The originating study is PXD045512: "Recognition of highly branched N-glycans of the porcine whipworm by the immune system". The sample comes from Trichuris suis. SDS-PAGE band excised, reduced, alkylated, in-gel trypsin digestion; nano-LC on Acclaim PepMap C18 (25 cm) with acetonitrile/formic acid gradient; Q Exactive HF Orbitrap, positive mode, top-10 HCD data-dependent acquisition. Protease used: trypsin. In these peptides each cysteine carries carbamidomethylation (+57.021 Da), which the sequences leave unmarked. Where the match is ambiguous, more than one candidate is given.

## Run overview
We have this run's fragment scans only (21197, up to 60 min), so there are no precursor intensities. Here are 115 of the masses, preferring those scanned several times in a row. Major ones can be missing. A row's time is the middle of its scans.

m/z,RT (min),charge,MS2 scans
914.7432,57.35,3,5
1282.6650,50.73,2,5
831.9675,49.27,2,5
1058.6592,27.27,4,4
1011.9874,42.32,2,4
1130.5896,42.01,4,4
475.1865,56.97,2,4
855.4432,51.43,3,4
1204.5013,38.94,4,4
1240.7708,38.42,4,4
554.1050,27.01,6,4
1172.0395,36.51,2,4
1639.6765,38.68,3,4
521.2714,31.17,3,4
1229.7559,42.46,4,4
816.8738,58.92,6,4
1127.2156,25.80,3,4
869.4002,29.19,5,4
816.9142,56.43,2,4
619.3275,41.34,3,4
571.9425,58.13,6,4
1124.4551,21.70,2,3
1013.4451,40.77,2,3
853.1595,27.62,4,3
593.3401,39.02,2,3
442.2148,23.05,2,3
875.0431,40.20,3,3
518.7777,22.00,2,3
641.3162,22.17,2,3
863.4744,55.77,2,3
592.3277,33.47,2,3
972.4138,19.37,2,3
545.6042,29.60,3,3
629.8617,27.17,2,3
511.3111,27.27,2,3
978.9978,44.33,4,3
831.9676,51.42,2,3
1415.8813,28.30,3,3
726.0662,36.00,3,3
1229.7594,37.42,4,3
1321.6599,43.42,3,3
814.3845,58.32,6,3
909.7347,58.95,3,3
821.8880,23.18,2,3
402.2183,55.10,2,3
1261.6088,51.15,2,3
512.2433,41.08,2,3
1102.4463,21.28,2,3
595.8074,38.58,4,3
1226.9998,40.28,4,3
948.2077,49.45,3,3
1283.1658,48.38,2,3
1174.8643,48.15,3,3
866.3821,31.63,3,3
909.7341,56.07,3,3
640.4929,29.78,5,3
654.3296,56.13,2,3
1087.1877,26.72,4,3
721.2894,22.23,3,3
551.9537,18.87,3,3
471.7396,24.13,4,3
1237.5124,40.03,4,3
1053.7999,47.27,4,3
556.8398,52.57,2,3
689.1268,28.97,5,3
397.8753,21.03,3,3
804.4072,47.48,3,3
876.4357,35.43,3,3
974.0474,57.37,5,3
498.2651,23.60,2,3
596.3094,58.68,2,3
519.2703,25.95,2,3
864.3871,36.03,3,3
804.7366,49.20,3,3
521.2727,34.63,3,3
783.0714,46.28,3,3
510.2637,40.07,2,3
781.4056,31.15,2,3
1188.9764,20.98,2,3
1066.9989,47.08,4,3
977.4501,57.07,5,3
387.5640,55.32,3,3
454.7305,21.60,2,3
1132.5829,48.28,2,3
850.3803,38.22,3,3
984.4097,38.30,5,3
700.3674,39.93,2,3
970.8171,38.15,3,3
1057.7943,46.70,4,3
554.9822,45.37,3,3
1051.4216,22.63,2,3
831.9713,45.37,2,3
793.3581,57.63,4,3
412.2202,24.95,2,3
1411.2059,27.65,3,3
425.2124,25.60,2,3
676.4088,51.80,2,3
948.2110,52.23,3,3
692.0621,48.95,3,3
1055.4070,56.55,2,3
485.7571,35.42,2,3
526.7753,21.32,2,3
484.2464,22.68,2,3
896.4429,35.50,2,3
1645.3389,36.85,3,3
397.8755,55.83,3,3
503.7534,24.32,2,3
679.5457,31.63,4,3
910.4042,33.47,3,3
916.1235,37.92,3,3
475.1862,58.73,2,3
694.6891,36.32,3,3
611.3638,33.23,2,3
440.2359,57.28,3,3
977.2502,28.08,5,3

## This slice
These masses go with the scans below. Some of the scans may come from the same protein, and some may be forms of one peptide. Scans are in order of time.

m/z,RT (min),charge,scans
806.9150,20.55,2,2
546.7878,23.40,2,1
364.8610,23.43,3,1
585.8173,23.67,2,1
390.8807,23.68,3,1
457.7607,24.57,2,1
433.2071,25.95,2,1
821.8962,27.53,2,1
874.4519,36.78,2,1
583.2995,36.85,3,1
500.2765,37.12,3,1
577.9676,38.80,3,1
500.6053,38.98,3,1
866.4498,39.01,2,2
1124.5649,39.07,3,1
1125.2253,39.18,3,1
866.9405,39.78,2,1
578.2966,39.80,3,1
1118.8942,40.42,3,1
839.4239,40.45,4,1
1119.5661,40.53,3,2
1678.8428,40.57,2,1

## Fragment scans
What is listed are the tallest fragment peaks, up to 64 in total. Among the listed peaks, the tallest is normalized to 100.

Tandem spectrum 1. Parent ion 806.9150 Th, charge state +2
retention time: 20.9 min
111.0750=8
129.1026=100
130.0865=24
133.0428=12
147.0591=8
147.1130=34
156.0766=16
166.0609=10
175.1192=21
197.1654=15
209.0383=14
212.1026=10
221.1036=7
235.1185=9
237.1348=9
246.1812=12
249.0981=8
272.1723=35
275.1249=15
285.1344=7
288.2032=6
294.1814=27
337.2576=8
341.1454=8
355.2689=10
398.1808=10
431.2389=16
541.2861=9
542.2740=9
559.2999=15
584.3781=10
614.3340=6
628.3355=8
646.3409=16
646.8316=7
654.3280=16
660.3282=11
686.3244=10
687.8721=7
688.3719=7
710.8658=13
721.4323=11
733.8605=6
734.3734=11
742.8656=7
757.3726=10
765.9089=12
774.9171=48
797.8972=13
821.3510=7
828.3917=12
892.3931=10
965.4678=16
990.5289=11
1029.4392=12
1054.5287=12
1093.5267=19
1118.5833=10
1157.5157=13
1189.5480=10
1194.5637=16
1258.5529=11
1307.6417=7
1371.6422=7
Candidates, best first:
1. KLLTGAHAM(ox)DQHFK (99%)
From: Glucose-6-phosphate isomerase (M513_06373, A0A085M671)
Annotation: {"y1-H2O": 129.1026, "y1-NH3": 130.0865, "y1": 147.1130, "y2": 294.1814, "b3-H2O": 337.2576, "b3": 355.2689, "y3": 431.2389, "y4-H2O": 541.2861, "y4-NH3": 542.2740, "y4": 559.2999, "b6": 584.3781, "y12-CH4SO(2+)": 654.3280, "b12(2+)": 660.3282, "y12(2+)": 686.3244, "y13-CH4SO(2+)": 710.8658, "b7": 721.4323, "b13(2+)": 733.8605, "y13(2+)": 742.8656, "precursor-CH4SO(2+)": 774.9171, "y6": 821.3510, "y7-CH4SO": 828.3917, "y7": 892.3931, "b10-CH4SO": 990.5289, "b10": 1054.5287, "b11-CH4SO": 1118.5833, "y10": 1157.5157, "y11-CH4SO": 1194.5637, "y11": 1258.5529, "y12-CH4SO": 1307.6417, "y12": 1371.6422}

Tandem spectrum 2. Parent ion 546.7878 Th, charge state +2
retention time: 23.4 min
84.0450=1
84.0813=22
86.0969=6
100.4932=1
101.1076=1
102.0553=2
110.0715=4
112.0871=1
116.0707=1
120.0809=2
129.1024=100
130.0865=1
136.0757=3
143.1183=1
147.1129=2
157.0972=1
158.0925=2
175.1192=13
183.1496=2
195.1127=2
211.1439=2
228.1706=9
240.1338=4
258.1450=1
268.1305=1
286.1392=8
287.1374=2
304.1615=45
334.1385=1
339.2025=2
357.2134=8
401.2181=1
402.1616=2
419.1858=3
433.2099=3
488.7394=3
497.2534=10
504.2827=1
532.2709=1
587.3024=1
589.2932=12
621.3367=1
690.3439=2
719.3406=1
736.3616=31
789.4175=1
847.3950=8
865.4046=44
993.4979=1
Candidates, best first:
1. VKEFGIDER (99%)
From: Glucose-6-phosphate isomerase (M513_06373, A0A085M671)
Annotation: {"Imm-E-H2O": 84.0450, "Imm-K-NH3": 84.0813, "Imm-L/I": 86.0969, "Imm-K": 101.1076, "Imm-E": 102.0553, "Imm-R-NH3": 112.0871, "Imm-F": 120.0809, "y1-NH3": 158.0925, "y1": 175.1192, "b2-NH3": 211.1439, "b2": 228.1706, "int. KE-H2O": 240.1338, "int. KE": 258.1450, "int. GID": 286.1392, "y2-NH3": 287.1374, "y2": 304.1615, "int. EFG": 334.1385, "b3-H2O": 339.2025, "b3": 357.2134, "y3-NH3": 402.1616, "y3": 419.1858, "y7(2+)": 433.2099, "y8-NH3(2+)": 488.7394, "y8(2+)": 497.2534, "b4": 504.2827, "y4": 532.2709, "y5": 589.2932, "y6-NH3": 719.3406, "y6": 736.3616, "b7": 789.4175, "y7-H2O": 847.3950, "y7": 865.4046, "y8": 993.4979}

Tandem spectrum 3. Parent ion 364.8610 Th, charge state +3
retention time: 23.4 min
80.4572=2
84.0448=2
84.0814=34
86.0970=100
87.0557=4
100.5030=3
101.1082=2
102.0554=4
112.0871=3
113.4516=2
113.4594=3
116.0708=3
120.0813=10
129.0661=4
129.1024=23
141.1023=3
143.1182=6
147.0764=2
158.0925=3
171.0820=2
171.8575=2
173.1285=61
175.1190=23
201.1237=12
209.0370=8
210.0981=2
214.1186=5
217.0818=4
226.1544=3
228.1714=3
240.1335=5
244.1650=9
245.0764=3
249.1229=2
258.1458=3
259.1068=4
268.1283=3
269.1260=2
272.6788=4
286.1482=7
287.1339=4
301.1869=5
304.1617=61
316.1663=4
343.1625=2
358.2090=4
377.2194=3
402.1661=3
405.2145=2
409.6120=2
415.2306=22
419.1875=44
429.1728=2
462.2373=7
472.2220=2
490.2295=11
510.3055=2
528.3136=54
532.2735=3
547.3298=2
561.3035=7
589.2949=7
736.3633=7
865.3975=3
Same neutral mass as scan 2, at another charge and at about the same time. Recurring here: scan 2's b2, y1, y2, y3, y4, y5, y6 and y7.
Candidates, best first:
1. VKEFGIDER (99%)
From: Glucose-6-phosphate isomerase (M513_06373, A0A085M671)
Annotation: {"Imm-E-H2O": 84.0448, "Imm-K-NH3": 84.0814, "Imm-L/I": 86.0970, "Imm-K": 101.1082, "Imm-E": 102.0554, "Imm-R-NH3": 112.0871, "Imm-F": 120.0813, "y1-NH3": 158.0925, "y1": 175.1190, "y3(2+)": 210.0981, "int. DE-CO": 217.0818, "b2": 228.1714, "int. KE-H2O": 240.1335, "int. DE": 245.0764, "int. KE": 258.1458, "y2-H2O": 286.1482, "y2-NH3": 287.1339, "y2": 304.1617, "y3-NH3": 402.1661, "int. KEF": 405.2145, "y3": 419.1875, "int. KEFG": 462.2373, "y4": 532.2735, "b5": 561.3035, "y5": 589.2949, "y6": 736.3633, "y7": 865.3975}

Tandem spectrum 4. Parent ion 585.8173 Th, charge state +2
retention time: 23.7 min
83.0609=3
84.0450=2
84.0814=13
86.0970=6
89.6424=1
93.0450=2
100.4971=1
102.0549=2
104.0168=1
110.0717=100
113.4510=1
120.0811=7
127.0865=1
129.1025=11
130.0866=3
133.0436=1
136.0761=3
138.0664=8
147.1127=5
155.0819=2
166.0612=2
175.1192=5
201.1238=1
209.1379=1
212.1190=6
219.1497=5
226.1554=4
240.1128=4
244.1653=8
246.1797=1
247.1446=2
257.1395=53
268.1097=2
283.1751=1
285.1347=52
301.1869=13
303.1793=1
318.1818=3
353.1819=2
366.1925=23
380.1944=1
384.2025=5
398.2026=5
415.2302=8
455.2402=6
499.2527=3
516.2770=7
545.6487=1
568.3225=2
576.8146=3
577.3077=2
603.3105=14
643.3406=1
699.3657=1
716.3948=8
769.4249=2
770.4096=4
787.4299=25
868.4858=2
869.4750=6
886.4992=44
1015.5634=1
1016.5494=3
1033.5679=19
Candidates, best first:
1. HFVALSTNGPK (99%)
From: Glucose-6-phosphate isomerase (M513_06373, A0A085M671)
Annotation: {"Imm-K-NH3": 84.0814, "Imm-L/I": 86.0970, "Imm-H": 110.0717, "Imm-F": 120.0811, "int. GP-CO": 127.0865, "y1-H2O": 129.1025, "y1-NH3": 130.0866, "y1": 147.1127, "int. GP": 155.0819, "int. LS": 201.1238, "int. FV-CO": 219.1497, "y2-H2O": 226.1554, "y2": 244.1653, "int. FV": 247.1446, "a2": 257.1395, "y3-H2O": 283.1751, "b2": 285.1347, "y3": 301.1869, "int. FVA": 318.1818, "b3-H2O": 366.1925, "b3": 384.2025, "y4-NH3": 398.2026, "y4": 415.2302, "b4": 455.2402, "y5-NH3": 499.2527, "y5": 516.2770, "b5": 568.3225, "precursor-H2O(2+)": 576.8146, "precursor-NH3(2+)": 577.3077, "y6": 603.3105, "y7-NH3": 699.3657, "y7": 716.3948, "y8-H2O": 769.4249, "y8-NH3": 770.4096, "y8": 787.4299, "y9-H2O": 868.4858, "y9-NH3": 869.4750, "y9": 886.4992, "y10-H2O": 1015.5634, "y10-NH3": 1016.5494, "y10": 1033.5679}

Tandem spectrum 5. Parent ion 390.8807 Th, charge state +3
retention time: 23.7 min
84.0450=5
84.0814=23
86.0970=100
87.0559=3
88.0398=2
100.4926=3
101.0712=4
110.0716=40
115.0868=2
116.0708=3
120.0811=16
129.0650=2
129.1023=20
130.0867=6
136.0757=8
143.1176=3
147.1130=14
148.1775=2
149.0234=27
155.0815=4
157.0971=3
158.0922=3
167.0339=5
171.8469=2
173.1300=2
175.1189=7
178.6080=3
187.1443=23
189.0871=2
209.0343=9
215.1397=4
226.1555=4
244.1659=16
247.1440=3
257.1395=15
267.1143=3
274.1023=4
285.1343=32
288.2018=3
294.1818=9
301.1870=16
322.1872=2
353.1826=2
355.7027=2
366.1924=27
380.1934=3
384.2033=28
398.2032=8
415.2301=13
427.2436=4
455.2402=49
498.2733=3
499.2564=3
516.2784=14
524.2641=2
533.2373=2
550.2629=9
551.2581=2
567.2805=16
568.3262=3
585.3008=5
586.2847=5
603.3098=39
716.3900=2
Same neutral mass as scan 4, in a different charge state and at about the same time. Shared peaks include scan 4's b5, y1, y2, y3, y4, y5, y6 and y7.
Candidates, best first:
1. HFVALSTNGPK (99%)
From: Glucose-6-phosphate isomerase (M513_06373, A0A085M671)
Annotation: {"Imm-K-NH3": 84.0814, "Imm-L/I": 86.0970, "Imm-N": 87.0559, "Imm-H": 110.0716, "Imm-F": 120.0811, "y1-H2O": 129.1023, "y1-NH3": 130.0867, "y1": 147.1130, "int. GP": 155.0815, "int. ST": 189.0871, "y2-H2O": 226.1555, "y2": 244.1659, "int. FV": 247.1440, "a2": 257.1395, "b2": 285.1343, "y3": 301.1870, "b3-H2O": 366.1924, "b3": 384.2033, "y4-NH3": 398.2032, "y4": 415.2301, "a4": 427.2436, "b4": 455.2402, "y5-NH3": 499.2564, "y5": 516.2784, "b5": 568.3262, "y6-H2O": 585.3008, "y6-NH3": 586.2847, "y6": 603.3098, "y7": 716.3900}

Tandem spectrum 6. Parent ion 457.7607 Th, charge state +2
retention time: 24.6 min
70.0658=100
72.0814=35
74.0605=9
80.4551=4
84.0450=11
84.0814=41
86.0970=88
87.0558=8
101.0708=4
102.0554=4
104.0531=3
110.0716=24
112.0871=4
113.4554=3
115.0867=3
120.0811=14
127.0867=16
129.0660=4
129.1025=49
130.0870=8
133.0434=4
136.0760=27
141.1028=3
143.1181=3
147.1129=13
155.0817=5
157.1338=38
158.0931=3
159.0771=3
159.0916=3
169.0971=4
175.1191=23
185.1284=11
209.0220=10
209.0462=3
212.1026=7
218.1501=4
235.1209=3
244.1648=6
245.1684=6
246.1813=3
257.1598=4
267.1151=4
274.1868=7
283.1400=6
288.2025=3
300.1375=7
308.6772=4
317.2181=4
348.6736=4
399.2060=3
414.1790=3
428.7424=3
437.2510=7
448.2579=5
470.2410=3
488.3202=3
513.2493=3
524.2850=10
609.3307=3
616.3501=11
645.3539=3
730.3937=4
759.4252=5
Candidates, best first:
1. AINPAMVAK (80%)
From: Glucose-6-phosphate isomerase (M513_06373, A0A085M671), if the peptide is right
Annotation: {"Imm-P": 70.0658, "Imm-V": 72.0814, "Imm-K-NH3": 84.0814, "Imm-L/I": 86.0970, "Imm-N": 87.0558, "Imm-M": 104.0531, "y1-H2O": 129.1025, "y1-NH3": 130.0870, "int. PA-CO": 141.1028, "y1": 147.1129, "a2": 157.1338, "int. PA": 169.0971, "b2": 185.1284, "int. NP": 212.1026, "y2": 218.1501, "int. NPA": 283.1400, "int. PAM": 300.1375, "y6(2+)": 308.6772, "y3": 317.2181, "int. PAMV": 399.2060, "int. NPAM": 414.1790, "y4": 448.2579, "int. PAMVA": 470.2410, "y6": 616.3501, "y7": 730.3937}

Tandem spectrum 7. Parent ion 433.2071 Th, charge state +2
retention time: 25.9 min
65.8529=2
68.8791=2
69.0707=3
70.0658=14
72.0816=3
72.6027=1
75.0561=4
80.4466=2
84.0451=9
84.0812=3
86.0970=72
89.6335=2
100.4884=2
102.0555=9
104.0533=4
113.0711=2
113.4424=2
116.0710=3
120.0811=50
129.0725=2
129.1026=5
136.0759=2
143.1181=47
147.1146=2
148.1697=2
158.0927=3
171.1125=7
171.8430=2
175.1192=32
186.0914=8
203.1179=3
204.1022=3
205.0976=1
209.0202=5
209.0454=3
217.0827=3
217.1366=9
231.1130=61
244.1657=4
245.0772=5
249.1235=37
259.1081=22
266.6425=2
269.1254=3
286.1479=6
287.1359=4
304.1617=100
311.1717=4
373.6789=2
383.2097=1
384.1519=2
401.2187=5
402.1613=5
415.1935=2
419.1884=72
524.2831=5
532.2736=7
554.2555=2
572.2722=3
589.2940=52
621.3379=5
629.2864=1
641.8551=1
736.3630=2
Against scan 2, this peptide measures about 227.16 Da lighter. The peaks in common include that scan's y1, y2, y3, y4, y5 and y6.
Candidates, best first:
1. EFGIDER (99%)
From: Glucose-6-phosphate isomerase (M513_06373, A0A085M671)
Annotation: {"Imm-E-H2O": 84.0451, "Imm-L/I": 86.0970, "a1": 102.0555, "Imm-F": 120.0811, "int. GI-CO": 143.1181, "y1-NH3": 158.0927, "int. GI": 171.1125, "y1": 175.1192, "int. FG": 205.0976, "int. DE-CO": 217.0827, "int. DE": 245.0772, "a2": 249.1235, "b2-H2O": 259.1081, "y4(2+)": 266.6425, "y2-H2O": 286.1479, "y2-NH3": 287.1359, "y2": 304.1617, "y3-NH3": 402.1613, "y3": 419.1884, "y4": 532.2736, "y5-NH3": 572.2722, "y5": 589.2940, "y6": 736.3630}

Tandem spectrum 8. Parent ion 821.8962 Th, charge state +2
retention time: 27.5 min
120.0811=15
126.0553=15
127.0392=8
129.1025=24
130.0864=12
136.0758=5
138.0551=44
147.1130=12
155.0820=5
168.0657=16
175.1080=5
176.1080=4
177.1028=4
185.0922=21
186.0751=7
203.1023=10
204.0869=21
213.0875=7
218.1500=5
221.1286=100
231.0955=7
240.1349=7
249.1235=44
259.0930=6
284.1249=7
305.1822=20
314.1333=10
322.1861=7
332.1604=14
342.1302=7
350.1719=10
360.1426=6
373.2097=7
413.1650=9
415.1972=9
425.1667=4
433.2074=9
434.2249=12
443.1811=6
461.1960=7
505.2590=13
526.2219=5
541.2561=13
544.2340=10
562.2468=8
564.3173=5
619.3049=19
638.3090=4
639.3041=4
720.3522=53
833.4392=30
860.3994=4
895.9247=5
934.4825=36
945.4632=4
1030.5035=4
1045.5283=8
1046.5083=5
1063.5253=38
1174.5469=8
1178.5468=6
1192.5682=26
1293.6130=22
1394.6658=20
Candidates, best first:
1. TFTTQ(deam)ETITNAESAK (99%)
From: Glucose-6-phosphate isomerase (M513_06373, A0A085M671)
Annotation: {"Imm-F": 120.0811, "y1-H2O": 129.1025, "y1-NH3": 130.0864, "y1": 147.1130, "int. TT-CO": 175.1080, "int. TT-H2O": 185.0922, "int. TT": 203.1023, "int. TQ(deam)-H2O": 213.0875, "y2": 218.1500, "a2": 221.1286, "int. TQ(deam)": 231.0955, "b2": 249.1235, "int. Q(deam)E": 259.0930, "y3": 305.1822, "b3-H2O": 332.1604, "int. TQ(deam)E-H2O": 342.1302, "b3": 350.1719, "int. TQ(deam)E": 360.1426, "b4-H2O": 433.2074, "y4": 434.2249, "y5": 505.2590, "b5-H2O": 562.2468, "y6": 619.3049, "y12-H2O(2+)": 638.3090, "y7": 720.3522, "y8": 833.4392, "y9": 934.4825, "y10-NH3": 1046.5083, "y10": 1063.5253, "y11": 1192.5682, "y12": 1293.6130, "y13": 1394.6658}

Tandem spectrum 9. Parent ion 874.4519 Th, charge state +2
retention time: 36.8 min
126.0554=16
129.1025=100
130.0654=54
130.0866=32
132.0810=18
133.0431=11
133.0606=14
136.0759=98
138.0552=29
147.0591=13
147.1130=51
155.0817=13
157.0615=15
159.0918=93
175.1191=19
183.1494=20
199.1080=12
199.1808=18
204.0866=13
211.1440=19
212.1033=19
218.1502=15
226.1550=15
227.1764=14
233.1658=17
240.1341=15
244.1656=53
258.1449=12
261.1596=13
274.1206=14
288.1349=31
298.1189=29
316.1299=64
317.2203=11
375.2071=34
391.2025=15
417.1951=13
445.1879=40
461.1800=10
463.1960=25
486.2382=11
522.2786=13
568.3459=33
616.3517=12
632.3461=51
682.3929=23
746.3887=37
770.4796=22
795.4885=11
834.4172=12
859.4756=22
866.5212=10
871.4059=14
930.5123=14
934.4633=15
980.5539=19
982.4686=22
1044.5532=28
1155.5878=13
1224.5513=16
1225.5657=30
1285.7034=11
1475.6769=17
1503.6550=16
Candidates, best first:
1. EWFLQNAINPAM(ox)VAK (90%)
From: Glucose-6-phosphate isomerase (M513_06373, A0A085M671)
Annotation: {"y1-H2O": 129.1025, "y1-NH3": 130.0866, "y1": 147.1130, "Imm-W": 159.0918, "y2": 218.1502, "a2": 288.1349, "b2-H2O": 298.1189, "b2": 316.1299, "y3": 317.2203, "b3-H2O": 445.1879, "b3": 463.1960, "int. PAM(ox)VA": 486.2382, "y6-CH4SO": 568.3459, "y6": 632.3461, "y7-CH4SO": 682.3929, "y7": 746.3887, "y8": 859.4756, "b7-H2O": 871.4059, "y9": 930.5123, "y10-CH4SO": 980.5539, "y10": 1044.5532, "y11-NH3": 1155.5878, "y12": 1285.7034}

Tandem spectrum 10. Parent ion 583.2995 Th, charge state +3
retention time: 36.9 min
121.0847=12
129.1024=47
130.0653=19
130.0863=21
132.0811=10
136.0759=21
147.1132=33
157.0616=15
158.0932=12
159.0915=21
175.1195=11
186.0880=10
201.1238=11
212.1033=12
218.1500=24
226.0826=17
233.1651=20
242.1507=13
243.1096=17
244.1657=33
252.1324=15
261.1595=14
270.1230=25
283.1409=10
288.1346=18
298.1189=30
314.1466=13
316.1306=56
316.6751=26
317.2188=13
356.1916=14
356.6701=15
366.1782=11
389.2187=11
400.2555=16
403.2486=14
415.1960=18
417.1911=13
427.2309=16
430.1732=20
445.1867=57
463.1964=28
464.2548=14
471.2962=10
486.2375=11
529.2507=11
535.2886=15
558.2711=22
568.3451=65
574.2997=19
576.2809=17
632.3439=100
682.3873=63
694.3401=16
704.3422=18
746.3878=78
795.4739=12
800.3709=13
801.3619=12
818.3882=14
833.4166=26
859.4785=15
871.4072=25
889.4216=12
Same neutral mass as scan 9, at another charge and at about the same time. Recurring here: scan 9's b2, b3, y1, y2, y3, y6, y7 and y8.
Candidates, best first:
1. EWFLQNAINPAM(ox)VAK (99%)
From: Glucose-6-phosphate isomerase (M513_06373, A0A085M671)
Annotation: {"y1-H2O": 129.1024, "y1-NH3": 130.0863, "y1": 147.1132, "int. NA-CO": 158.0932, "Imm-W": 159.0915, "int. NA": 186.0880, "y2-NH3": 201.1238, "int. NP": 212.1033, "y2": 218.1500, "int. FL-CO": 233.1651, "int. LQ": 242.1507, "int. QN": 243.1096, "int. FL": 261.1595, "int. NPA": 283.1409, "a2": 288.1346, "b2-H2O": 298.1189, "int. QNA": 314.1466, "b2": 316.1306, "y6(2+)": 316.6751, "y3": 317.2188, "int. LQN": 356.1916, "int. FLQ": 389.2187, "y4-CH4SO": 400.2555, "int. LQNA": 427.2309, "int. NPAM(ox)": 430.1732, "b3-H2O": 445.1867, "b3": 463.1964, "y4": 464.2548, "y5-CH4SO": 471.2962, "int. PAM(ox)VA": 486.2375, "y5": 535.2886, "b4-H2O": 558.2711, "y6-CH4SO": 568.3451, "b4": 576.2809, "y6": 632.3439, "y7-CH4SO": 682.3873, "b5": 704.3422, "y7": 746.3878, "y8-CH4SO": 795.4739, "b6-H2O": 800.3709, "b6-NH3": 801.3619, "b6": 818.3882, "y8": 859.4785, "b7-H2O": 871.4072, "b7": 889.4216}

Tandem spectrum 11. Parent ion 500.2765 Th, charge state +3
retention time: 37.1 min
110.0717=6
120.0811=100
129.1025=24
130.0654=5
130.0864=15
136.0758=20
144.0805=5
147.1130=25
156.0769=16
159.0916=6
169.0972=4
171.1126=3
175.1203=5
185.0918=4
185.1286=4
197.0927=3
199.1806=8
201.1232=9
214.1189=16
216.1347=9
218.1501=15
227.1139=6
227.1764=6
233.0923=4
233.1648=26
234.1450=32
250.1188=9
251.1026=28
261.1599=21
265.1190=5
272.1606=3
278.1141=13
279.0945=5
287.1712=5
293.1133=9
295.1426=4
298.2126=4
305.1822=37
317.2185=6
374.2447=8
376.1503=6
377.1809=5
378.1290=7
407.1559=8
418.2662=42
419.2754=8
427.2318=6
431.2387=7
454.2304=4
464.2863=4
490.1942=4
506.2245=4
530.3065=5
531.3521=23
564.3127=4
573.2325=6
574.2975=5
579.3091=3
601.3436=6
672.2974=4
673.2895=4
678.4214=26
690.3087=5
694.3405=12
Candidates, best first:
1. VNYETTLFIIASK (99%)
From: Glucose-6-phosphate isomerase (M513_06373, A0A085M671)
Annotation: {"Imm-F": 120.0811, "y1-H2O": 129.1025, "y1-NH3": 130.0864, "Imm-Y": 136.0758, "y1": 147.1130, "int. IA": 185.1286, "b2-NH3": 197.0927, "int. II-CO": 199.1806, "y4-NH3(2+)": 201.1232, "b2": 214.1189, "y2-H2O": 216.1347, "int. II": 227.1764, "int. LF-CO": 233.1648, "y2": 234.1450, "int. NY-CO": 250.1188, "int. LF": 261.1599, "int. YE-CO": 265.1190, "int. IAS": 272.1606, "int. NY": 278.1141, "y3-H2O": 287.1712, "int. YE": 293.1133, "int. IIA": 298.2126, "y3": 305.1822, "int. LFI": 374.2447, "b3": 377.1809, "int. NYE": 407.1559, "y4": 418.2662, "b4": 506.2245, "y5": 531.3521, "y6": 678.4214, "b6-H2O": 690.3087}
Probably co-isolated: NPLEMWQAVANAR/3 at m/z 500.59, with y1 175.1203, y4 431.2387, b4 454.2304, y5 530.3065, y6 601.3436

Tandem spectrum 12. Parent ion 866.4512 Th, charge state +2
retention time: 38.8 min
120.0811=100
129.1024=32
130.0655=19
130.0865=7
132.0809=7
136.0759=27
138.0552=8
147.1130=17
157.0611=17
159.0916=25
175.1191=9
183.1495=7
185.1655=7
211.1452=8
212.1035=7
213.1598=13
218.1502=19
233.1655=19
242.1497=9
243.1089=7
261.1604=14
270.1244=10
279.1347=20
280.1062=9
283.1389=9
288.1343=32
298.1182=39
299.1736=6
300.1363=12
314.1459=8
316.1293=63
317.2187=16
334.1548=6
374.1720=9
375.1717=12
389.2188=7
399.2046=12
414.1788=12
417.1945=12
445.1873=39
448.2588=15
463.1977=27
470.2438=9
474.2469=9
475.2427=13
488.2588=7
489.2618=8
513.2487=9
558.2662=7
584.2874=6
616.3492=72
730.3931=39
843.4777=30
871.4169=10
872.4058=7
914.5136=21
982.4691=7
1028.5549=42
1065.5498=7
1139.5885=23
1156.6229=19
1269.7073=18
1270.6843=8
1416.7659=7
Relative to scan 10, the neutral mass is about 15.99 Da lighter. Shared peaks include that scan's b2, b3, y1, y2 and y3. Moved by the same mass: that scan's y4 to 448.2588, y6 to 616.3492, y7 to 730.3931, y8 to 843.4777.
Candidates, best first:
1. EWFLQNAINPAMVAK (99%)
From: Glucose-6-phosphate isomerase (M513_06373, A0A085M671)
Annotation: {"Imm-F": 120.0811, "y1-H2O": 129.1024, "y1-NH3": 130.0865, "y1": 147.1130, "Imm-W": 159.0916, "int. NP": 212.1035, "y2": 218.1502, "int. FL-CO": 233.1655, "int. LQ": 242.1497, "int. QN": 243.1089, "int. FL": 261.1604, "int. NPA": 283.1389, "a2": 288.1343, "b2-H2O": 298.1182, "int. NAI": 299.1736, "int. PAM": 300.1363, "int. QNA": 314.1459, "b2": 316.1293, "y3": 317.2187, "int. WF": 334.1548, "int. FLQ": 389.2188, "int. PAMV": 399.2046, "int. NPAM": 414.1788, "b3-H2O": 445.1873, "y4": 448.2588, "b3": 463.1977, "int. PAMVA": 470.2438, "b4-H2O": 558.2662, "y6": 616.3492, "y7": 730.3931, "y8": 843.4777, "b7-H2O": 871.4169, "y9": 914.5136, "y10": 1028.5549, "y11-NH3": 1139.5885, "y11": 1156.6229, "y12": 1269.7073, "y13": 1416.7659}

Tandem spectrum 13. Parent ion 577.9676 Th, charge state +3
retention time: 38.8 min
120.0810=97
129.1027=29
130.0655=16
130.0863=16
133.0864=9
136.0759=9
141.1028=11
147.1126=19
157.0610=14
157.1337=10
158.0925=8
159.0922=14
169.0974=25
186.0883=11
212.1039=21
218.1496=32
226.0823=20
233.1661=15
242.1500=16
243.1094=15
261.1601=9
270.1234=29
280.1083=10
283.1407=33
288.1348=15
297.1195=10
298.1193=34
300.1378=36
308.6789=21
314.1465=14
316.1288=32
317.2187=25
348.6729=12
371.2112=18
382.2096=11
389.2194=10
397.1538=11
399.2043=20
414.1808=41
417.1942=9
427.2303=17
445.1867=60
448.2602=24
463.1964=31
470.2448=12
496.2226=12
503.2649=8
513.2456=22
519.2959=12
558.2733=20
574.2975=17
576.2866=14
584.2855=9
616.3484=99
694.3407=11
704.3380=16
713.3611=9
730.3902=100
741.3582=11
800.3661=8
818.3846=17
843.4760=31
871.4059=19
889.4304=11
Same neutral mass as scan 12, at another charge and at about the same time. Recurring here: scan 12's b3, y1, y2, y3, y4, y6, y7 and y8.
Candidates, best first:
1. EWFLQNAINPAMVAK (99%)
From: Glucose-6-phosphate isomerase (M513_06373, A0A085M671)
Annotation: {"Imm-F": 120.0810, "y1-H2O": 129.1027, "y1-NH3": 130.0863, "int. PA-CO": 141.1028, "y1": 147.1126, "int. NA-CO": 158.0925, "Imm-W": 159.0922, "int. PA": 169.0974, "int. NA": 186.0883, "int. NP": 212.1039, "y2": 218.1496, "int. FL-CO": 233.1661, "int. LQ": 242.1500, "int. QN": 243.1094, "int. FL": 261.1601, "int. NPA": 283.1407, "a2": 288.1348, "b2-H2O": 298.1193, "int. PAM": 300.1378, "y6(2+)": 308.6789, "int. QNA": 314.1465, "b2": 316.1288, "y3": 317.2187, "int. FLQ": 389.2194, "int. PAMV": 399.2043, "int. NPAM": 414.1808, "int. LQNA": 427.2303, "b3-H2O": 445.1867, "y4": 448.2602, "b3": 463.1964, "int. PAMVA": 470.2448, "int. FLQN": 503.2649, "y5": 519.2959, "b4-H2O": 558.2733, "b4": 576.2866, "y6": 616.3484, "b5": 704.3380, "y7-NH3": 713.3611, "y7": 730.3902, "b6-H2O": 800.3661, "b6": 818.3846, "y8": 843.4760, "b7-H2O": 871.4059, "b7": 889.4304}

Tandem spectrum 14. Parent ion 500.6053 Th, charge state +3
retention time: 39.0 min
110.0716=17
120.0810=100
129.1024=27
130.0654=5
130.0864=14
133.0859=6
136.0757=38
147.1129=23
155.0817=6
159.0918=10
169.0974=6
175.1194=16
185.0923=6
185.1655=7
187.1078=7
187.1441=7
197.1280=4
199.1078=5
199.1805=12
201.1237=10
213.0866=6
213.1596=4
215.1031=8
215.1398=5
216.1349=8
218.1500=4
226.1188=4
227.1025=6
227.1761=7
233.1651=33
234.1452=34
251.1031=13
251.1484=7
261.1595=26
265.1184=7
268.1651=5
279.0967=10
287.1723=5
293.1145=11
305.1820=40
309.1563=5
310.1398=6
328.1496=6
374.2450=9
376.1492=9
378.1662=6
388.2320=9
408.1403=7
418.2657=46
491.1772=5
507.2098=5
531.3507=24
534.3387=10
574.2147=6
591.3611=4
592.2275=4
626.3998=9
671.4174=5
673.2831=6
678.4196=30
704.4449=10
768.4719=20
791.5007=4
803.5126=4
Relative to scan 11, the neutral mass is about 0.99 Da heavier. Shared peaks include scan 11's y1, y2, y3, y4, y5 and y6. Shifted by that mass: scan 11's b2 to 215.1031, b3 to 378.1662, b4 to 507.2098.
Candidates, best first:
1. VN(deam)YETTLFIIASK (98%)
From: Glucose-6-phosphate isomerase (M513_06373, A0A085M671)
Annotation: {"Imm-F": 120.0810, "y1-H2O": 129.1024, "y1-NH3": 130.0864, "Imm-Y": 136.0757, "y1": 147.1129, "a2": 187.1078, "int. TL-CO": 187.1441, "int. TL-H2O": 197.1280, "int. II-CO": 199.1805, "y4-NH3(2+)": 201.1237, "b2": 215.1031, "int. TL": 215.1398, "y2-H2O": 216.1349, "int. II": 227.1761, "int. LF-CO": 233.1651, "y2": 234.1452, "int. N(deam)Y-CO": 251.1031, "int. LF": 261.1595, "int. YE-CO": 265.1184, "int. N(deam)Y": 279.0967, "y3-H2O": 287.1723, "int. YE": 293.1145, "y3": 305.1820, "int. LFI": 374.2450, "b3": 378.1662, "int. N(deam)YE": 408.1403, "y4": 418.2657, "b4": 507.2098, "y5": 531.3507, "y6": 678.4196, "y7": 791.5007}

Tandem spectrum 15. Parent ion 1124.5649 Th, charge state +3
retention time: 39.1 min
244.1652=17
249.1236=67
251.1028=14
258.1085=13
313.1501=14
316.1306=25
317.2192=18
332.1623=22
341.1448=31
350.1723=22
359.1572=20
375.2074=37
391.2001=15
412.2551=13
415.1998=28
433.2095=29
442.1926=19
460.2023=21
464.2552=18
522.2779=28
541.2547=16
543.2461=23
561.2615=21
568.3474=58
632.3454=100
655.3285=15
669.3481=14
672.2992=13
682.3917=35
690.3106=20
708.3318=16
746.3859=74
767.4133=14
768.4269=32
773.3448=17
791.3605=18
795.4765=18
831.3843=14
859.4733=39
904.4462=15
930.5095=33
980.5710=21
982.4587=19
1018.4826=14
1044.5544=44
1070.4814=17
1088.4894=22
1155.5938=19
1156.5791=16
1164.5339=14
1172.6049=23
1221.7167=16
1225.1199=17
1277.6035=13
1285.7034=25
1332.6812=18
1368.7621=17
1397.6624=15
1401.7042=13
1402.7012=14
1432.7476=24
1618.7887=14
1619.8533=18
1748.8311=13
Candidates, best first:
1. TFTTQETITNAESAKEWFLQNAINPAM(ox)VAK with an M+1 precursor (85%)
From: Glucose-6-phosphate isomerase (M513_06373, A0A085M671)
Annotation: {"b2": 249.1236, "int. QE": 258.1085, "int. EW": 316.1306, "y3": 317.2192, "b3-H2O": 332.1623, "int. TQE-H2O": 341.1448, "b3": 350.1723, "int. TQE": 359.1572, "int. PAM(ox)V": 415.1998, "b4-H2O": 433.2095, "int. TTQE": 460.2023, "y4": 464.2552, "b5-H2O": 561.2615, "y6-CH4SO": 568.3474, "y6": 632.3454, "y7-CH4SO": 682.3917, "b6-H2O": 690.3106, "y7": 746.3859, "b7-H2O": 791.3605, "y8-CH4SO": 795.4765, "y8": 859.4733, "b8-H2O": 904.4462, "y9": 930.5095, "y10": 1044.5544, "y11-NH3": 1155.5938, "y11": 1172.6049, "y22(2+)": 1225.1199, "y12": 1285.7034, "y13-CH4SO": 1368.7621}

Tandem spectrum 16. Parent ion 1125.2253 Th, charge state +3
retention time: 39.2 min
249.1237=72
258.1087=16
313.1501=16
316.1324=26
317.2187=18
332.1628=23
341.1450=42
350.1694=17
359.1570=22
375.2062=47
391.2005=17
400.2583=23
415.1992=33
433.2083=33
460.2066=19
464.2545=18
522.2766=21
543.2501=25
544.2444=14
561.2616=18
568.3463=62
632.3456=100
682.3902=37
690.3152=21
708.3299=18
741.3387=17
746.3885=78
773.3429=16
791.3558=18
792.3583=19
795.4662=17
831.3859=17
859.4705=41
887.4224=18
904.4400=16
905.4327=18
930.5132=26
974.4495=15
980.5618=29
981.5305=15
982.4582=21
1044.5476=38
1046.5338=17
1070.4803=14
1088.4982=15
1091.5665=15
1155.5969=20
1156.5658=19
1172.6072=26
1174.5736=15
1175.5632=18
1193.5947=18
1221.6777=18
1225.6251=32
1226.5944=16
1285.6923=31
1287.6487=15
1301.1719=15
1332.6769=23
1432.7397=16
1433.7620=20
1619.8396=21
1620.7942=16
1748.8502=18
Candidates, best first:
1. TFTTQETITN(deam)AESAKEWFLQNAINPAM(ox)VAK with an M+2 precursor (70%)
2. TFTTQETITNAESAKEWFLQNAINPAM(ox)VAK with an M+3 precursor (20%)
The extra dalton could be deamidation or an isotope peak.
From: Glucose-6-phosphate isomerase (M513_06373, A0A085M671)
Annotation for the first candidate: {"b2": 249.1237, "int. QE": 258.1087, "int. EW": 316.1324, "y3": 317.2187, "b3-H2O": 332.1628, "int. TQE-H2O": 341.1450, "b3": 350.1694, "int. TQE": 359.1570, "y4-CH4SO": 400.2583, "int. PAM(ox)V": 415.1992, "b4-H2O": 433.2083, "int. TTQE": 460.2066, "y4": 464.2545, "b5-H2O": 561.2616, "y6-CH4SO": 568.3463, "y6": 632.3456, "y7-CH4SO": 682.3902, "b6-H2O": 690.3152, "b6": 708.3299, "y7": 746.3885, "b7-H2O": 791.3558, "b7-H2O+i": 792.3583, "y8": 859.4705, "b8-H2O": 904.4400, "b8-NH3": 905.4327, "y9": 930.5132, "y10": 1044.5476, "y11-NH3": 1155.5969, "y11": 1172.6072, "y22(2+)": 1225.6251, "y12": 1285.6923, "y24(2+)": 1332.6769, "y13": 1432.7397}

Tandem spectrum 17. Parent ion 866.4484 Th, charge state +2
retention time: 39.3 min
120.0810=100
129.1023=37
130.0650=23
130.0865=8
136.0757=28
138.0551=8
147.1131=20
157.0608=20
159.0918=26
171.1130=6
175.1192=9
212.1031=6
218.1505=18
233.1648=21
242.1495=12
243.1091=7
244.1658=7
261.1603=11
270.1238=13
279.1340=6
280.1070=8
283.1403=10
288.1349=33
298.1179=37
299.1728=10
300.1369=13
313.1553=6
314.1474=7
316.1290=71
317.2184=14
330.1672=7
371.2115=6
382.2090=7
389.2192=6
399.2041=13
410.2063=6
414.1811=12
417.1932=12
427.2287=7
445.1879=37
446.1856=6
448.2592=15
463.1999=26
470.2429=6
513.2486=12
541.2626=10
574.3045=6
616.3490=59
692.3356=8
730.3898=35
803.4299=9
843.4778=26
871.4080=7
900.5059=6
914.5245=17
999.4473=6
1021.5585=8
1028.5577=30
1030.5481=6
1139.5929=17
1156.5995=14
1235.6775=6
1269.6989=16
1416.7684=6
Same neutral mass as scan 13, in a different charge state and at about the same time. Shared peaks include that scan's b3, y1, y2, y3, y4, y6, y7 and y8.
Candidates, best first:
1. EWFLQNAINPAMVAK (99%)
From: Glucose-6-phosphate isomerase (M513_06373, A0A085M671)
Annotation: {"Imm-F": 120.0810, "y1-H2O": 129.1023, "y1-NH3": 130.0865, "y1": 147.1131, "Imm-W": 159.0918, "int. VA": 171.1130, "int. NP": 212.1031, "y2": 218.1505, "int. FL-CO": 233.1648, "int. LQ": 242.1495, "int. QN": 243.1091, "int. FL": 261.1603, "int. NPA": 283.1403, "a2": 288.1349, "b2-H2O": 298.1179, "int. NAI": 299.1728, "int. PAM": 300.1369, "int. QNA": 314.1474, "b2": 316.1290, "y3": 317.2184, "int. FLQ": 389.2192, "int. PAMV": 399.2041, "int. NPAM": 414.1811, "int. LQNA": 427.2287, "b3-H2O": 445.1879, "y4": 448.2592, "b3": 463.1999, "int. PAMVA": 470.2429, "y6": 616.3490, "y7": 730.3898, "y8": 843.4778, "b7-H2O": 871.4080, "y10": 1028.5577, "y11-NH3": 1139.5929, "y12": 1269.6989, "y13": 1416.7684}

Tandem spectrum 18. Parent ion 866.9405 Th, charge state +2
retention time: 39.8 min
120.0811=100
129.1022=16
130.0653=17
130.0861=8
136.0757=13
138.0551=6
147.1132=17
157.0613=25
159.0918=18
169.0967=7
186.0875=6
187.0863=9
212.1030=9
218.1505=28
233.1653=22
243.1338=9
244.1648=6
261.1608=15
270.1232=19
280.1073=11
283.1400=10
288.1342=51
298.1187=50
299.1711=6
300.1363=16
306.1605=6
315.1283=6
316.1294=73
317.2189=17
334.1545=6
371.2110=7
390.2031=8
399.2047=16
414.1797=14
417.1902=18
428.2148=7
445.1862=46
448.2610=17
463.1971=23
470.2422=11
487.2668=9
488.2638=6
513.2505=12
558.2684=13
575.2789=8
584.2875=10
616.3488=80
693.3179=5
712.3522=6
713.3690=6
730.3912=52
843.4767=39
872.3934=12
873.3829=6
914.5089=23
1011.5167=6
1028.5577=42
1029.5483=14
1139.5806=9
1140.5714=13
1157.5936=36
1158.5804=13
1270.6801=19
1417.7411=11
Relative to scan 12, this peptide measures about 0.98 Da heavier. Shared peaks include scan 12's y2, y3, y4, y6, y7, y8, y9 and y10. Moved by the same mass: that scan's y11 to 1157.5936, y12 to 1270.6801, y13 to 1417.7411.
Candidates, best first:
1. EWFLQ(deam)NAINPAMVAK (95%)
2. EWFLQN(deam)AINPAMVAK (5%)
The doubt is over which residue is modified.
From: Glucose-6-phosphate isomerase (M513_06373, A0A085M671)
Annotation for the first candidate: {"Imm-F": 120.0811, "y1-H2O": 129.1022, "y1-NH3": 130.0861, "y1": 147.1132, "Imm-W": 159.0918, "int. PA": 169.0967, "int. NA": 186.0875, "int. NP": 212.1030, "y2": 218.1505, "int. FL-CO": 233.1653, "int. LQ(deam)": 243.1338, "int. FL": 261.1608, "int. NPA": 283.1400, "a2": 288.1342, "b2-H2O": 298.1187, "int. NAI": 299.1711, "int. PAM": 300.1363, "int. WF-CO": 306.1605, "int. Q(deam)NA": 315.1283, "b2": 316.1294, "y3": 317.2189, "int. WF": 334.1545, "int. FLQ(deam)": 390.2031, "int. PAMV": 399.2047, "int. NPAM": 414.1797, "int. LQ(deam)NA": 428.2148, "b3-H2O": 445.1862, "y4": 448.2610, "b3": 463.1971, "int. PAMVA": 470.2422, "b4-H2O": 558.2684, "y6": 616.3488, "y7-NH3": 713.3690, "y7": 730.3912, "y8": 843.4767, "b7-H2O": 872.3934, "b7-NH3": 873.3829, "y9": 914.5089, "y10-NH3": 1011.5167, "y10": 1028.5577, "y11-NH3": 1140.5714, "y11": 1157.5936, "y12": 1270.6801, "y13": 1417.7411}

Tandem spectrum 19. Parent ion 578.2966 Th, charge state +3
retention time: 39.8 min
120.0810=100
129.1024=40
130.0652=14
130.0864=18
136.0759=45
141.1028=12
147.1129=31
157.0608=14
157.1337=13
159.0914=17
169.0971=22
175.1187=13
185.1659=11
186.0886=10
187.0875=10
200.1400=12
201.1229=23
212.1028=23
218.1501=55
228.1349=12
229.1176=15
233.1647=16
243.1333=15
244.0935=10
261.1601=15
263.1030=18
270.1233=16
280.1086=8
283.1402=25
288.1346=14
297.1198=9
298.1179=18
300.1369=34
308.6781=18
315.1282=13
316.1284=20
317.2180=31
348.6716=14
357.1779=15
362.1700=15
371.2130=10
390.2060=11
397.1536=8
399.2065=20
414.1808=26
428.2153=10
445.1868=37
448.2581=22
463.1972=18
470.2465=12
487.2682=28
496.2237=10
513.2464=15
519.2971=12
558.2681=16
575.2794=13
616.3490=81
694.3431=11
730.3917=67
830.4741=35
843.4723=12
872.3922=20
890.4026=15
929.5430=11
Same neutral mass as scan 18, at another charge and at about the same time. Shared peaks include scan 18's b3, y1, y2, y3, y4, y6, y7 and y8.
Candidates, best first:
1. EWFLQ(deam)NAINPAMVAK (65%)
2. EWFLQN(deam)AINPAMVAK (30%)
The doubt is over which residue is modified.
From: Glucose-6-phosphate isomerase (M513_06373, A0A085M671)
Annotation for the first candidate: {"Imm-F": 120.0810, "y1-H2O": 129.1024, "y1-NH3": 130.0864, "int. PA-CO": 141.1028, "y1": 147.1129, "Imm-W": 159.0914, "int. PA": 169.0971, "int. NA": 186.0886, "y2-H2O": 200.1400, "y2-NH3": 201.1229, "int. NP": 212.1028, "y2": 218.1501, "int. IN": 228.1349, "int. FL-CO": 233.1647, "int. LQ(deam)": 243.1333, "int. Q(deam)N": 244.0935, "int. FL": 261.1601, "int. NPA": 283.1402, "a2": 288.1346, "b2-H2O": 298.1179, "int. PAM": 300.1369, "y6(2+)": 308.6781, "int. Q(deam)NA": 315.1282, "b2": 316.1284, "y3": 317.2180, "int. LQ(deam)N": 357.1779, "int. PAMV": 399.2065, "int. NPAM": 414.1808, "int. LQ(deam)NA": 428.2153, "b3-H2O": 445.1868, "y4": 448.2581, "b3": 463.1972, "int. PAMVA": 470.2465, "y5": 519.2971, "b4-H2O": 558.2681, "y6": 616.3490, "y7": 730.3917, "y8": 843.4723, "b7-H2O": 872.3922, "b7": 890.4026}

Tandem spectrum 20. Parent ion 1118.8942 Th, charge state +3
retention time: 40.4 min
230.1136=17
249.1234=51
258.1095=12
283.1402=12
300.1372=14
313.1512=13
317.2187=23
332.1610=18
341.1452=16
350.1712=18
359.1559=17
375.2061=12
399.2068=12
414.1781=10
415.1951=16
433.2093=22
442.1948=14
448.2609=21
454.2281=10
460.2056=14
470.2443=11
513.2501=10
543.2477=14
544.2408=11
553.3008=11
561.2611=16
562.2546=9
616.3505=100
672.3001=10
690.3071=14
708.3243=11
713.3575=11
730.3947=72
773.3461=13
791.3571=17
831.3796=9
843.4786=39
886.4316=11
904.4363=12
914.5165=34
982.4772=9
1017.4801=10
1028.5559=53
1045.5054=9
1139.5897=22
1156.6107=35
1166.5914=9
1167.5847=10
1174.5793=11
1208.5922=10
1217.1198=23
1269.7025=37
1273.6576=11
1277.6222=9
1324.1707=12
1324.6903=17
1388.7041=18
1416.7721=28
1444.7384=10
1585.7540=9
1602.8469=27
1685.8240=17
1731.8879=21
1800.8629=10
Relative to scan 12, the neutral mass is about 1622.77 Da heavier. Shared peaks include that scan's y6, y7, y8, y9, y10, y11, y12 and y13.
Candidates, best first:
1. TFTTQETITNAESAKEWFLQNAINPAMVAK (99%)
From: Glucose-6-phosphate isomerase (M513_06373, A0A085M671)
Annotation: {"int. TQ": 230.1136, "b2": 249.1234, "int. QE": 258.1095, "int. NPA": 283.1402, "int. PAM": 300.1372, "y3": 317.2187, "b3-H2O": 332.1610, "int. TQE-H2O": 341.1452, "b3": 350.1712, "int. TQE": 359.1559, "int. PAMV": 399.2068, "int. NPAM": 414.1781, "b4-H2O": 433.2093, "y4": 448.2609, "int. TTQE": 460.2056, "int. PAMVA": 470.2443, "b5-H2O": 561.2611, "b5-NH3": 562.2546, "y6": 616.3505, "b6-H2O": 690.3071, "b6": 708.3243, "y7-NH3": 713.3575, "y7": 730.3947, "b7-H2O": 791.3571, "y8": 843.4786, "b8-H2O": 904.4363, "y9": 914.5165, "y10": 1028.5559, "y11-NH3": 1139.5897, "y11": 1156.6107, "y21(2+)": 1166.5914, "b11": 1208.5922, "y22(2+)": 1217.1198, "y12": 1269.7025, "y23(2+)": 1273.6576, "y24(2+)": 1324.1707, "y25(2+)": 1388.7041, "y13": 1416.7721, "y14": 1602.8469, "y15": 1731.8879}

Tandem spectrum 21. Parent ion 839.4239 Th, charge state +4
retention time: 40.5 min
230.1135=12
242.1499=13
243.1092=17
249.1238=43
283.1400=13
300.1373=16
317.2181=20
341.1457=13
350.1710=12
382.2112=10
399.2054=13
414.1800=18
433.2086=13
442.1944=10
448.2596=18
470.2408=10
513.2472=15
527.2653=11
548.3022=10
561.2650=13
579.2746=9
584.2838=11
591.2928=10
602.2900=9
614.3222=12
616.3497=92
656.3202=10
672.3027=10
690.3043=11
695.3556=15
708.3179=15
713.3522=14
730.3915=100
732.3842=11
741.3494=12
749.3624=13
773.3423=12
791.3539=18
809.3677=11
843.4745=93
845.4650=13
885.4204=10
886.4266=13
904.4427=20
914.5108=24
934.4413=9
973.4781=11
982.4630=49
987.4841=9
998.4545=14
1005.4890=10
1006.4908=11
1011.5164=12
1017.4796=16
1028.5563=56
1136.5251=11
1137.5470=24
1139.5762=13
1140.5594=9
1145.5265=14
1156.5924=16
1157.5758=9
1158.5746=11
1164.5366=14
The same neutral mass as scan 20, at another charge and at about the same time. Recurring here: that scan's b6, y3, y4, y6, y7, y8, y9 and y10.
Candidates, best first:
1. TFTTQETITNAESAKEWFLQNAINPAMVAK (90%)
From: Glucose-6-phosphate isomerase (M513_06373, A0A085M671)
Annotation: {"int. TQ": 230.1135, "int. LQ": 242.1499, "int. QN": 243.1092, "b2": 249.1238, "int. NPA": 283.1400, "int. PAM": 300.1373, "y3": 317.2181, "b3": 350.1710, "int. PAMV": 399.2054, "int. NPAM": 414.1800, "b4-H2O": 433.2086, "y4": 448.2596, "int. PAMVA": 470.2408, "b5-H2O": 561.2650, "b5": 579.2746, "int. KEWF": 591.2928, "y6": 616.3497, "b6-H2O": 690.3043, "b6": 708.3179, "y7": 730.3915, "b7-H2O": 791.3539, "b7": 809.3677, "y8": 843.4745, "b8-H2O": 904.4427, "y9": 914.5108, "b9-H2O": 1005.4890, "b9-H2O+i": 1006.4908, "y10-NH3": 1011.5164, "y10": 1028.5563, "b10": 1137.5470, "y11-NH3": 1139.5762, "y21-H2O(2+)": 1157.5758}

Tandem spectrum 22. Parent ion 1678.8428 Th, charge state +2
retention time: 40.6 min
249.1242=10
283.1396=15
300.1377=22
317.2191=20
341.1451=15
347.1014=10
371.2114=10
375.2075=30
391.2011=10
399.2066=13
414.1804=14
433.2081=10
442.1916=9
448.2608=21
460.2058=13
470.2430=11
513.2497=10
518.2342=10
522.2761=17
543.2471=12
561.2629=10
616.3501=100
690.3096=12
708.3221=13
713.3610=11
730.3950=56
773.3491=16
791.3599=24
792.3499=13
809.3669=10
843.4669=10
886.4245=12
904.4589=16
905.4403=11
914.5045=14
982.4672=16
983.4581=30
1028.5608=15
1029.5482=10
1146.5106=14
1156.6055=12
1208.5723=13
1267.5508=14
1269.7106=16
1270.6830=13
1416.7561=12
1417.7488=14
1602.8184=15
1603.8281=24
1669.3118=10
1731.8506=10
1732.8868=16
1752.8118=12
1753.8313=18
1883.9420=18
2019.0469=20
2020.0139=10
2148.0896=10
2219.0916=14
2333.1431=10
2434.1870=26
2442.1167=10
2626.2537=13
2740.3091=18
Candidates, best first:
1. TFTTQETITNAESAKEWFLQN(deam)AINPAMVAK with an M+1 precursor (75%)
2. TFTTQETITNAESAKEWFLQ(deam)NAINPAMVAK with an M+1 precursor (10%)
From: Glucose-6-phosphate isomerase (M513_06373, A0A085M671)
Annotation for the first candidate: {"b2": 249.1242, "int. NPA": 283.1396, "int. PAM": 300.1377, "y3": 317.2191, "int. PAMV": 399.2066, "int. NPAM": 414.1804, "b4-H2O": 433.2081, "y4": 448.2608, "int. TTQE": 460.2058, "int. PAMVA": 470.2430, "b5-H2O": 561.2629, "y6": 616.3501, "b6-H2O": 690.3096, "b6": 708.3221, "y7-NH3": 713.3610, "y7": 730.3950, "b7-H2O": 791.3599, "b7-NH3": 792.3499, "b7": 809.3669, "y8": 843.4669, "b8-H2O": 904.4589, "b8-NH3": 905.4403, "y9": 914.5045, "y10": 1029.5482, "b11": 1208.5723, "y12": 1270.6830, "y13": 1417.7488, "y14": 1603.8281, "precursor-H2O(2+)": 1669.3118, "y15": 1732.8868, "b16": 1752.8118, "y18": 2019.0469, "y19": 2148.0896, "y20": 2219.0916, "y21": 2333.1431, "y22": 2434.1870, "b21": 2442.1167, "b23": 2626.2537, "b24": 2740.3091}

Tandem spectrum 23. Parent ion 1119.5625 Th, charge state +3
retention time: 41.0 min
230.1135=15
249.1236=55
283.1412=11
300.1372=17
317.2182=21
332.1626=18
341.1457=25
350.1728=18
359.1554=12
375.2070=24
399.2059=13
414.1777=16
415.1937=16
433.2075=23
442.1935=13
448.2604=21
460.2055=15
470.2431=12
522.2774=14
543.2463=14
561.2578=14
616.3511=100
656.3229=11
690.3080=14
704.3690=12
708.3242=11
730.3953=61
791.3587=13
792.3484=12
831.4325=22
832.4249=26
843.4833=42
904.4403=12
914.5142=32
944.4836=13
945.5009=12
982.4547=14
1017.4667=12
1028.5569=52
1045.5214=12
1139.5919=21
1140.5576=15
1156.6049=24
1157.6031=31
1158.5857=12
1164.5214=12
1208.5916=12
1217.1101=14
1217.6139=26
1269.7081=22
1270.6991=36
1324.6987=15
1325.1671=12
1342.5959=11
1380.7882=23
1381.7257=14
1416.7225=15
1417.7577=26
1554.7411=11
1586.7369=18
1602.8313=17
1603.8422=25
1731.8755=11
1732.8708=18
Candidates, best first:
1. TFTTQETITNAESAKEWFLQ(deam)NAINPAMVAK with an M+1 precursor (75%)
2. TFTTQETITNAESAKEWFLQNAINPAMVAK with an M+2 precursor (5%)
The extra dalton could be deamidation or an isotope peak.
From: Glucose-6-phosphate isomerase (M513_06373, A0A085M671)
Annotation for the first candidate: {"int. TQ": 230.1135, "b2": 249.1236, "int. NPA": 283.1412, "int. PAM": 300.1372, "y3": 317.2182, "b3-H2O": 332.1626, "int. TQE-H2O": 341.1457, "b3": 350.1728, "int. TQE": 359.1554, "int. PAMV": 399.2059, "b4-H2O": 433.2075, "y4": 448.2604, "int. TTQE": 460.2055, "int. PAMVA": 470.2431, "y6": 616.3511, "b6-H2O": 690.3080, "b6": 708.3242, "y7": 730.3953, "b7-H2O": 791.3587, "b7-NH3": 792.3484, "y8": 843.4833, "b8-H2O": 904.4403, "y9": 914.5142, "y10": 1028.5569, "y11-NH3": 1140.5576, "y11": 1157.6031, "y21-NH3(2+)": 1158.5857, "b11": 1208.5916, "y22(2+)": 1217.6139, "y12": 1270.6991, "y24(2+)": 1324.6987, "y13": 1417.7577, "y14": 1603.8422, "y15": 1732.8708}

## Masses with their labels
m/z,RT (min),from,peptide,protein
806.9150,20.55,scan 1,KLLTGAHAM(ox)DQHFK,Glucose-6-phosphate isomerase (A0A085M671)
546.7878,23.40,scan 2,VKEFGIDER,Glucose-6-phosphate isomerase (A0A085M671)
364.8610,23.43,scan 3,VKEFGIDER,Glucose-6-phosphate isomerase (A0A085M671)
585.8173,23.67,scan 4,HFVALSTNGPK,Glucose-6-phosphate isomerase (A0A085M671)
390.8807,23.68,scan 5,HFVALSTNGPK,Glucose-6-phosphate isomerase (A0A085M671)
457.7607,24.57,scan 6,AINPAMVAK (uncertain),"Glucose-6-phosphate isomerase (A0A085M671), if the peptide is right"
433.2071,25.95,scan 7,EFGIDER,Glucose-6-phosphate isomerase (A0A085M671)
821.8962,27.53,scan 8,TFTTQ(deam)ETITNAESAK,Glucose-6-phosphate isomerase (A0A085M671)
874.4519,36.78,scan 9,EWFLQNAINPAM(ox)VAK,Glucose-6-phosphate isomerase (A0A085M671)
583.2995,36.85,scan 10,EWFLQNAINPAM(ox)VAK,Glucose-6-phosphate isomerase (A0A085M671)
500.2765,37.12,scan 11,VNYETTLFIIASK,Glucose-6-phosphate isomerase (A0A085M671)
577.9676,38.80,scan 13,EWFLQNAINPAMVAK,Glucose-6-phosphate isomerase (A0A085M671)
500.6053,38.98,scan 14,VN(deam)YETTLFIIASK,Glucose-6-phosphate isomerase (A0A085M671)
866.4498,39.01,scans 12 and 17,EWFLQNAINPAMVAK,Glucose-6-phosphate isomerase (A0A085M671)
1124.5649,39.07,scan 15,TFTTQETITNAESAKEWFLQNAINPAM(ox)VAK with an M+1 precursor,Glucose-6-phosphate isomerase (A0A085M671)
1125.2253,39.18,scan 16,TFTTQETITN(deam)AESAKEWFLQNAINPAM(ox)VAK with an M+2 precursor (uncertain),Glucose-6-phosphate isomerase (A0A085M671)
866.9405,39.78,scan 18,EWFLQ(deam)NAINPAMVAK (site uncertain),Glucose-6-phosphate isomerase (A0A085M671)
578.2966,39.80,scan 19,EWFLQ(deam)NAINPAMVAK (site uncertain),Glucose-6-phosphate isomerase (A0A085M671)
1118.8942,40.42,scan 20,TFTTQETITNAESAKEWFLQNAINPAMVAK,Glucose-6-phosphate isomerase (A0A085M671)
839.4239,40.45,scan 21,TFTTQETITNAESAKEWFLQNAINPAMVAK,Glucose-6-phosphate isomerase (A0A085M671)
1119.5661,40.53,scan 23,TFTTQETITNAESAKEWFLQ(deam)NAINPAMVAK with an M+1 precursor (uncertain),Glucose-6-phosphate isomerase (A0A085M671)
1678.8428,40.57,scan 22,TFTTQETITNAESAKEWFLQN(deam)AINPAMVAK with an M+1 precursor (uncertain),Glucose-6-phosphate isomerase (A0A085M671)

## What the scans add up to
- Scans 1, 2, 3, 4, 5, 7, 8, 9, 10, 11, 12, 13, 14, 15, 16, 17, 18, 19, 20, 21, 22 and 23: 8 peptides of Glucose-6-phosphate isomerase (M513_06373, A0A085M671). These scans cover residues 349-411 and 445-458 of its 1108 residues. Scan 6 may belong here too.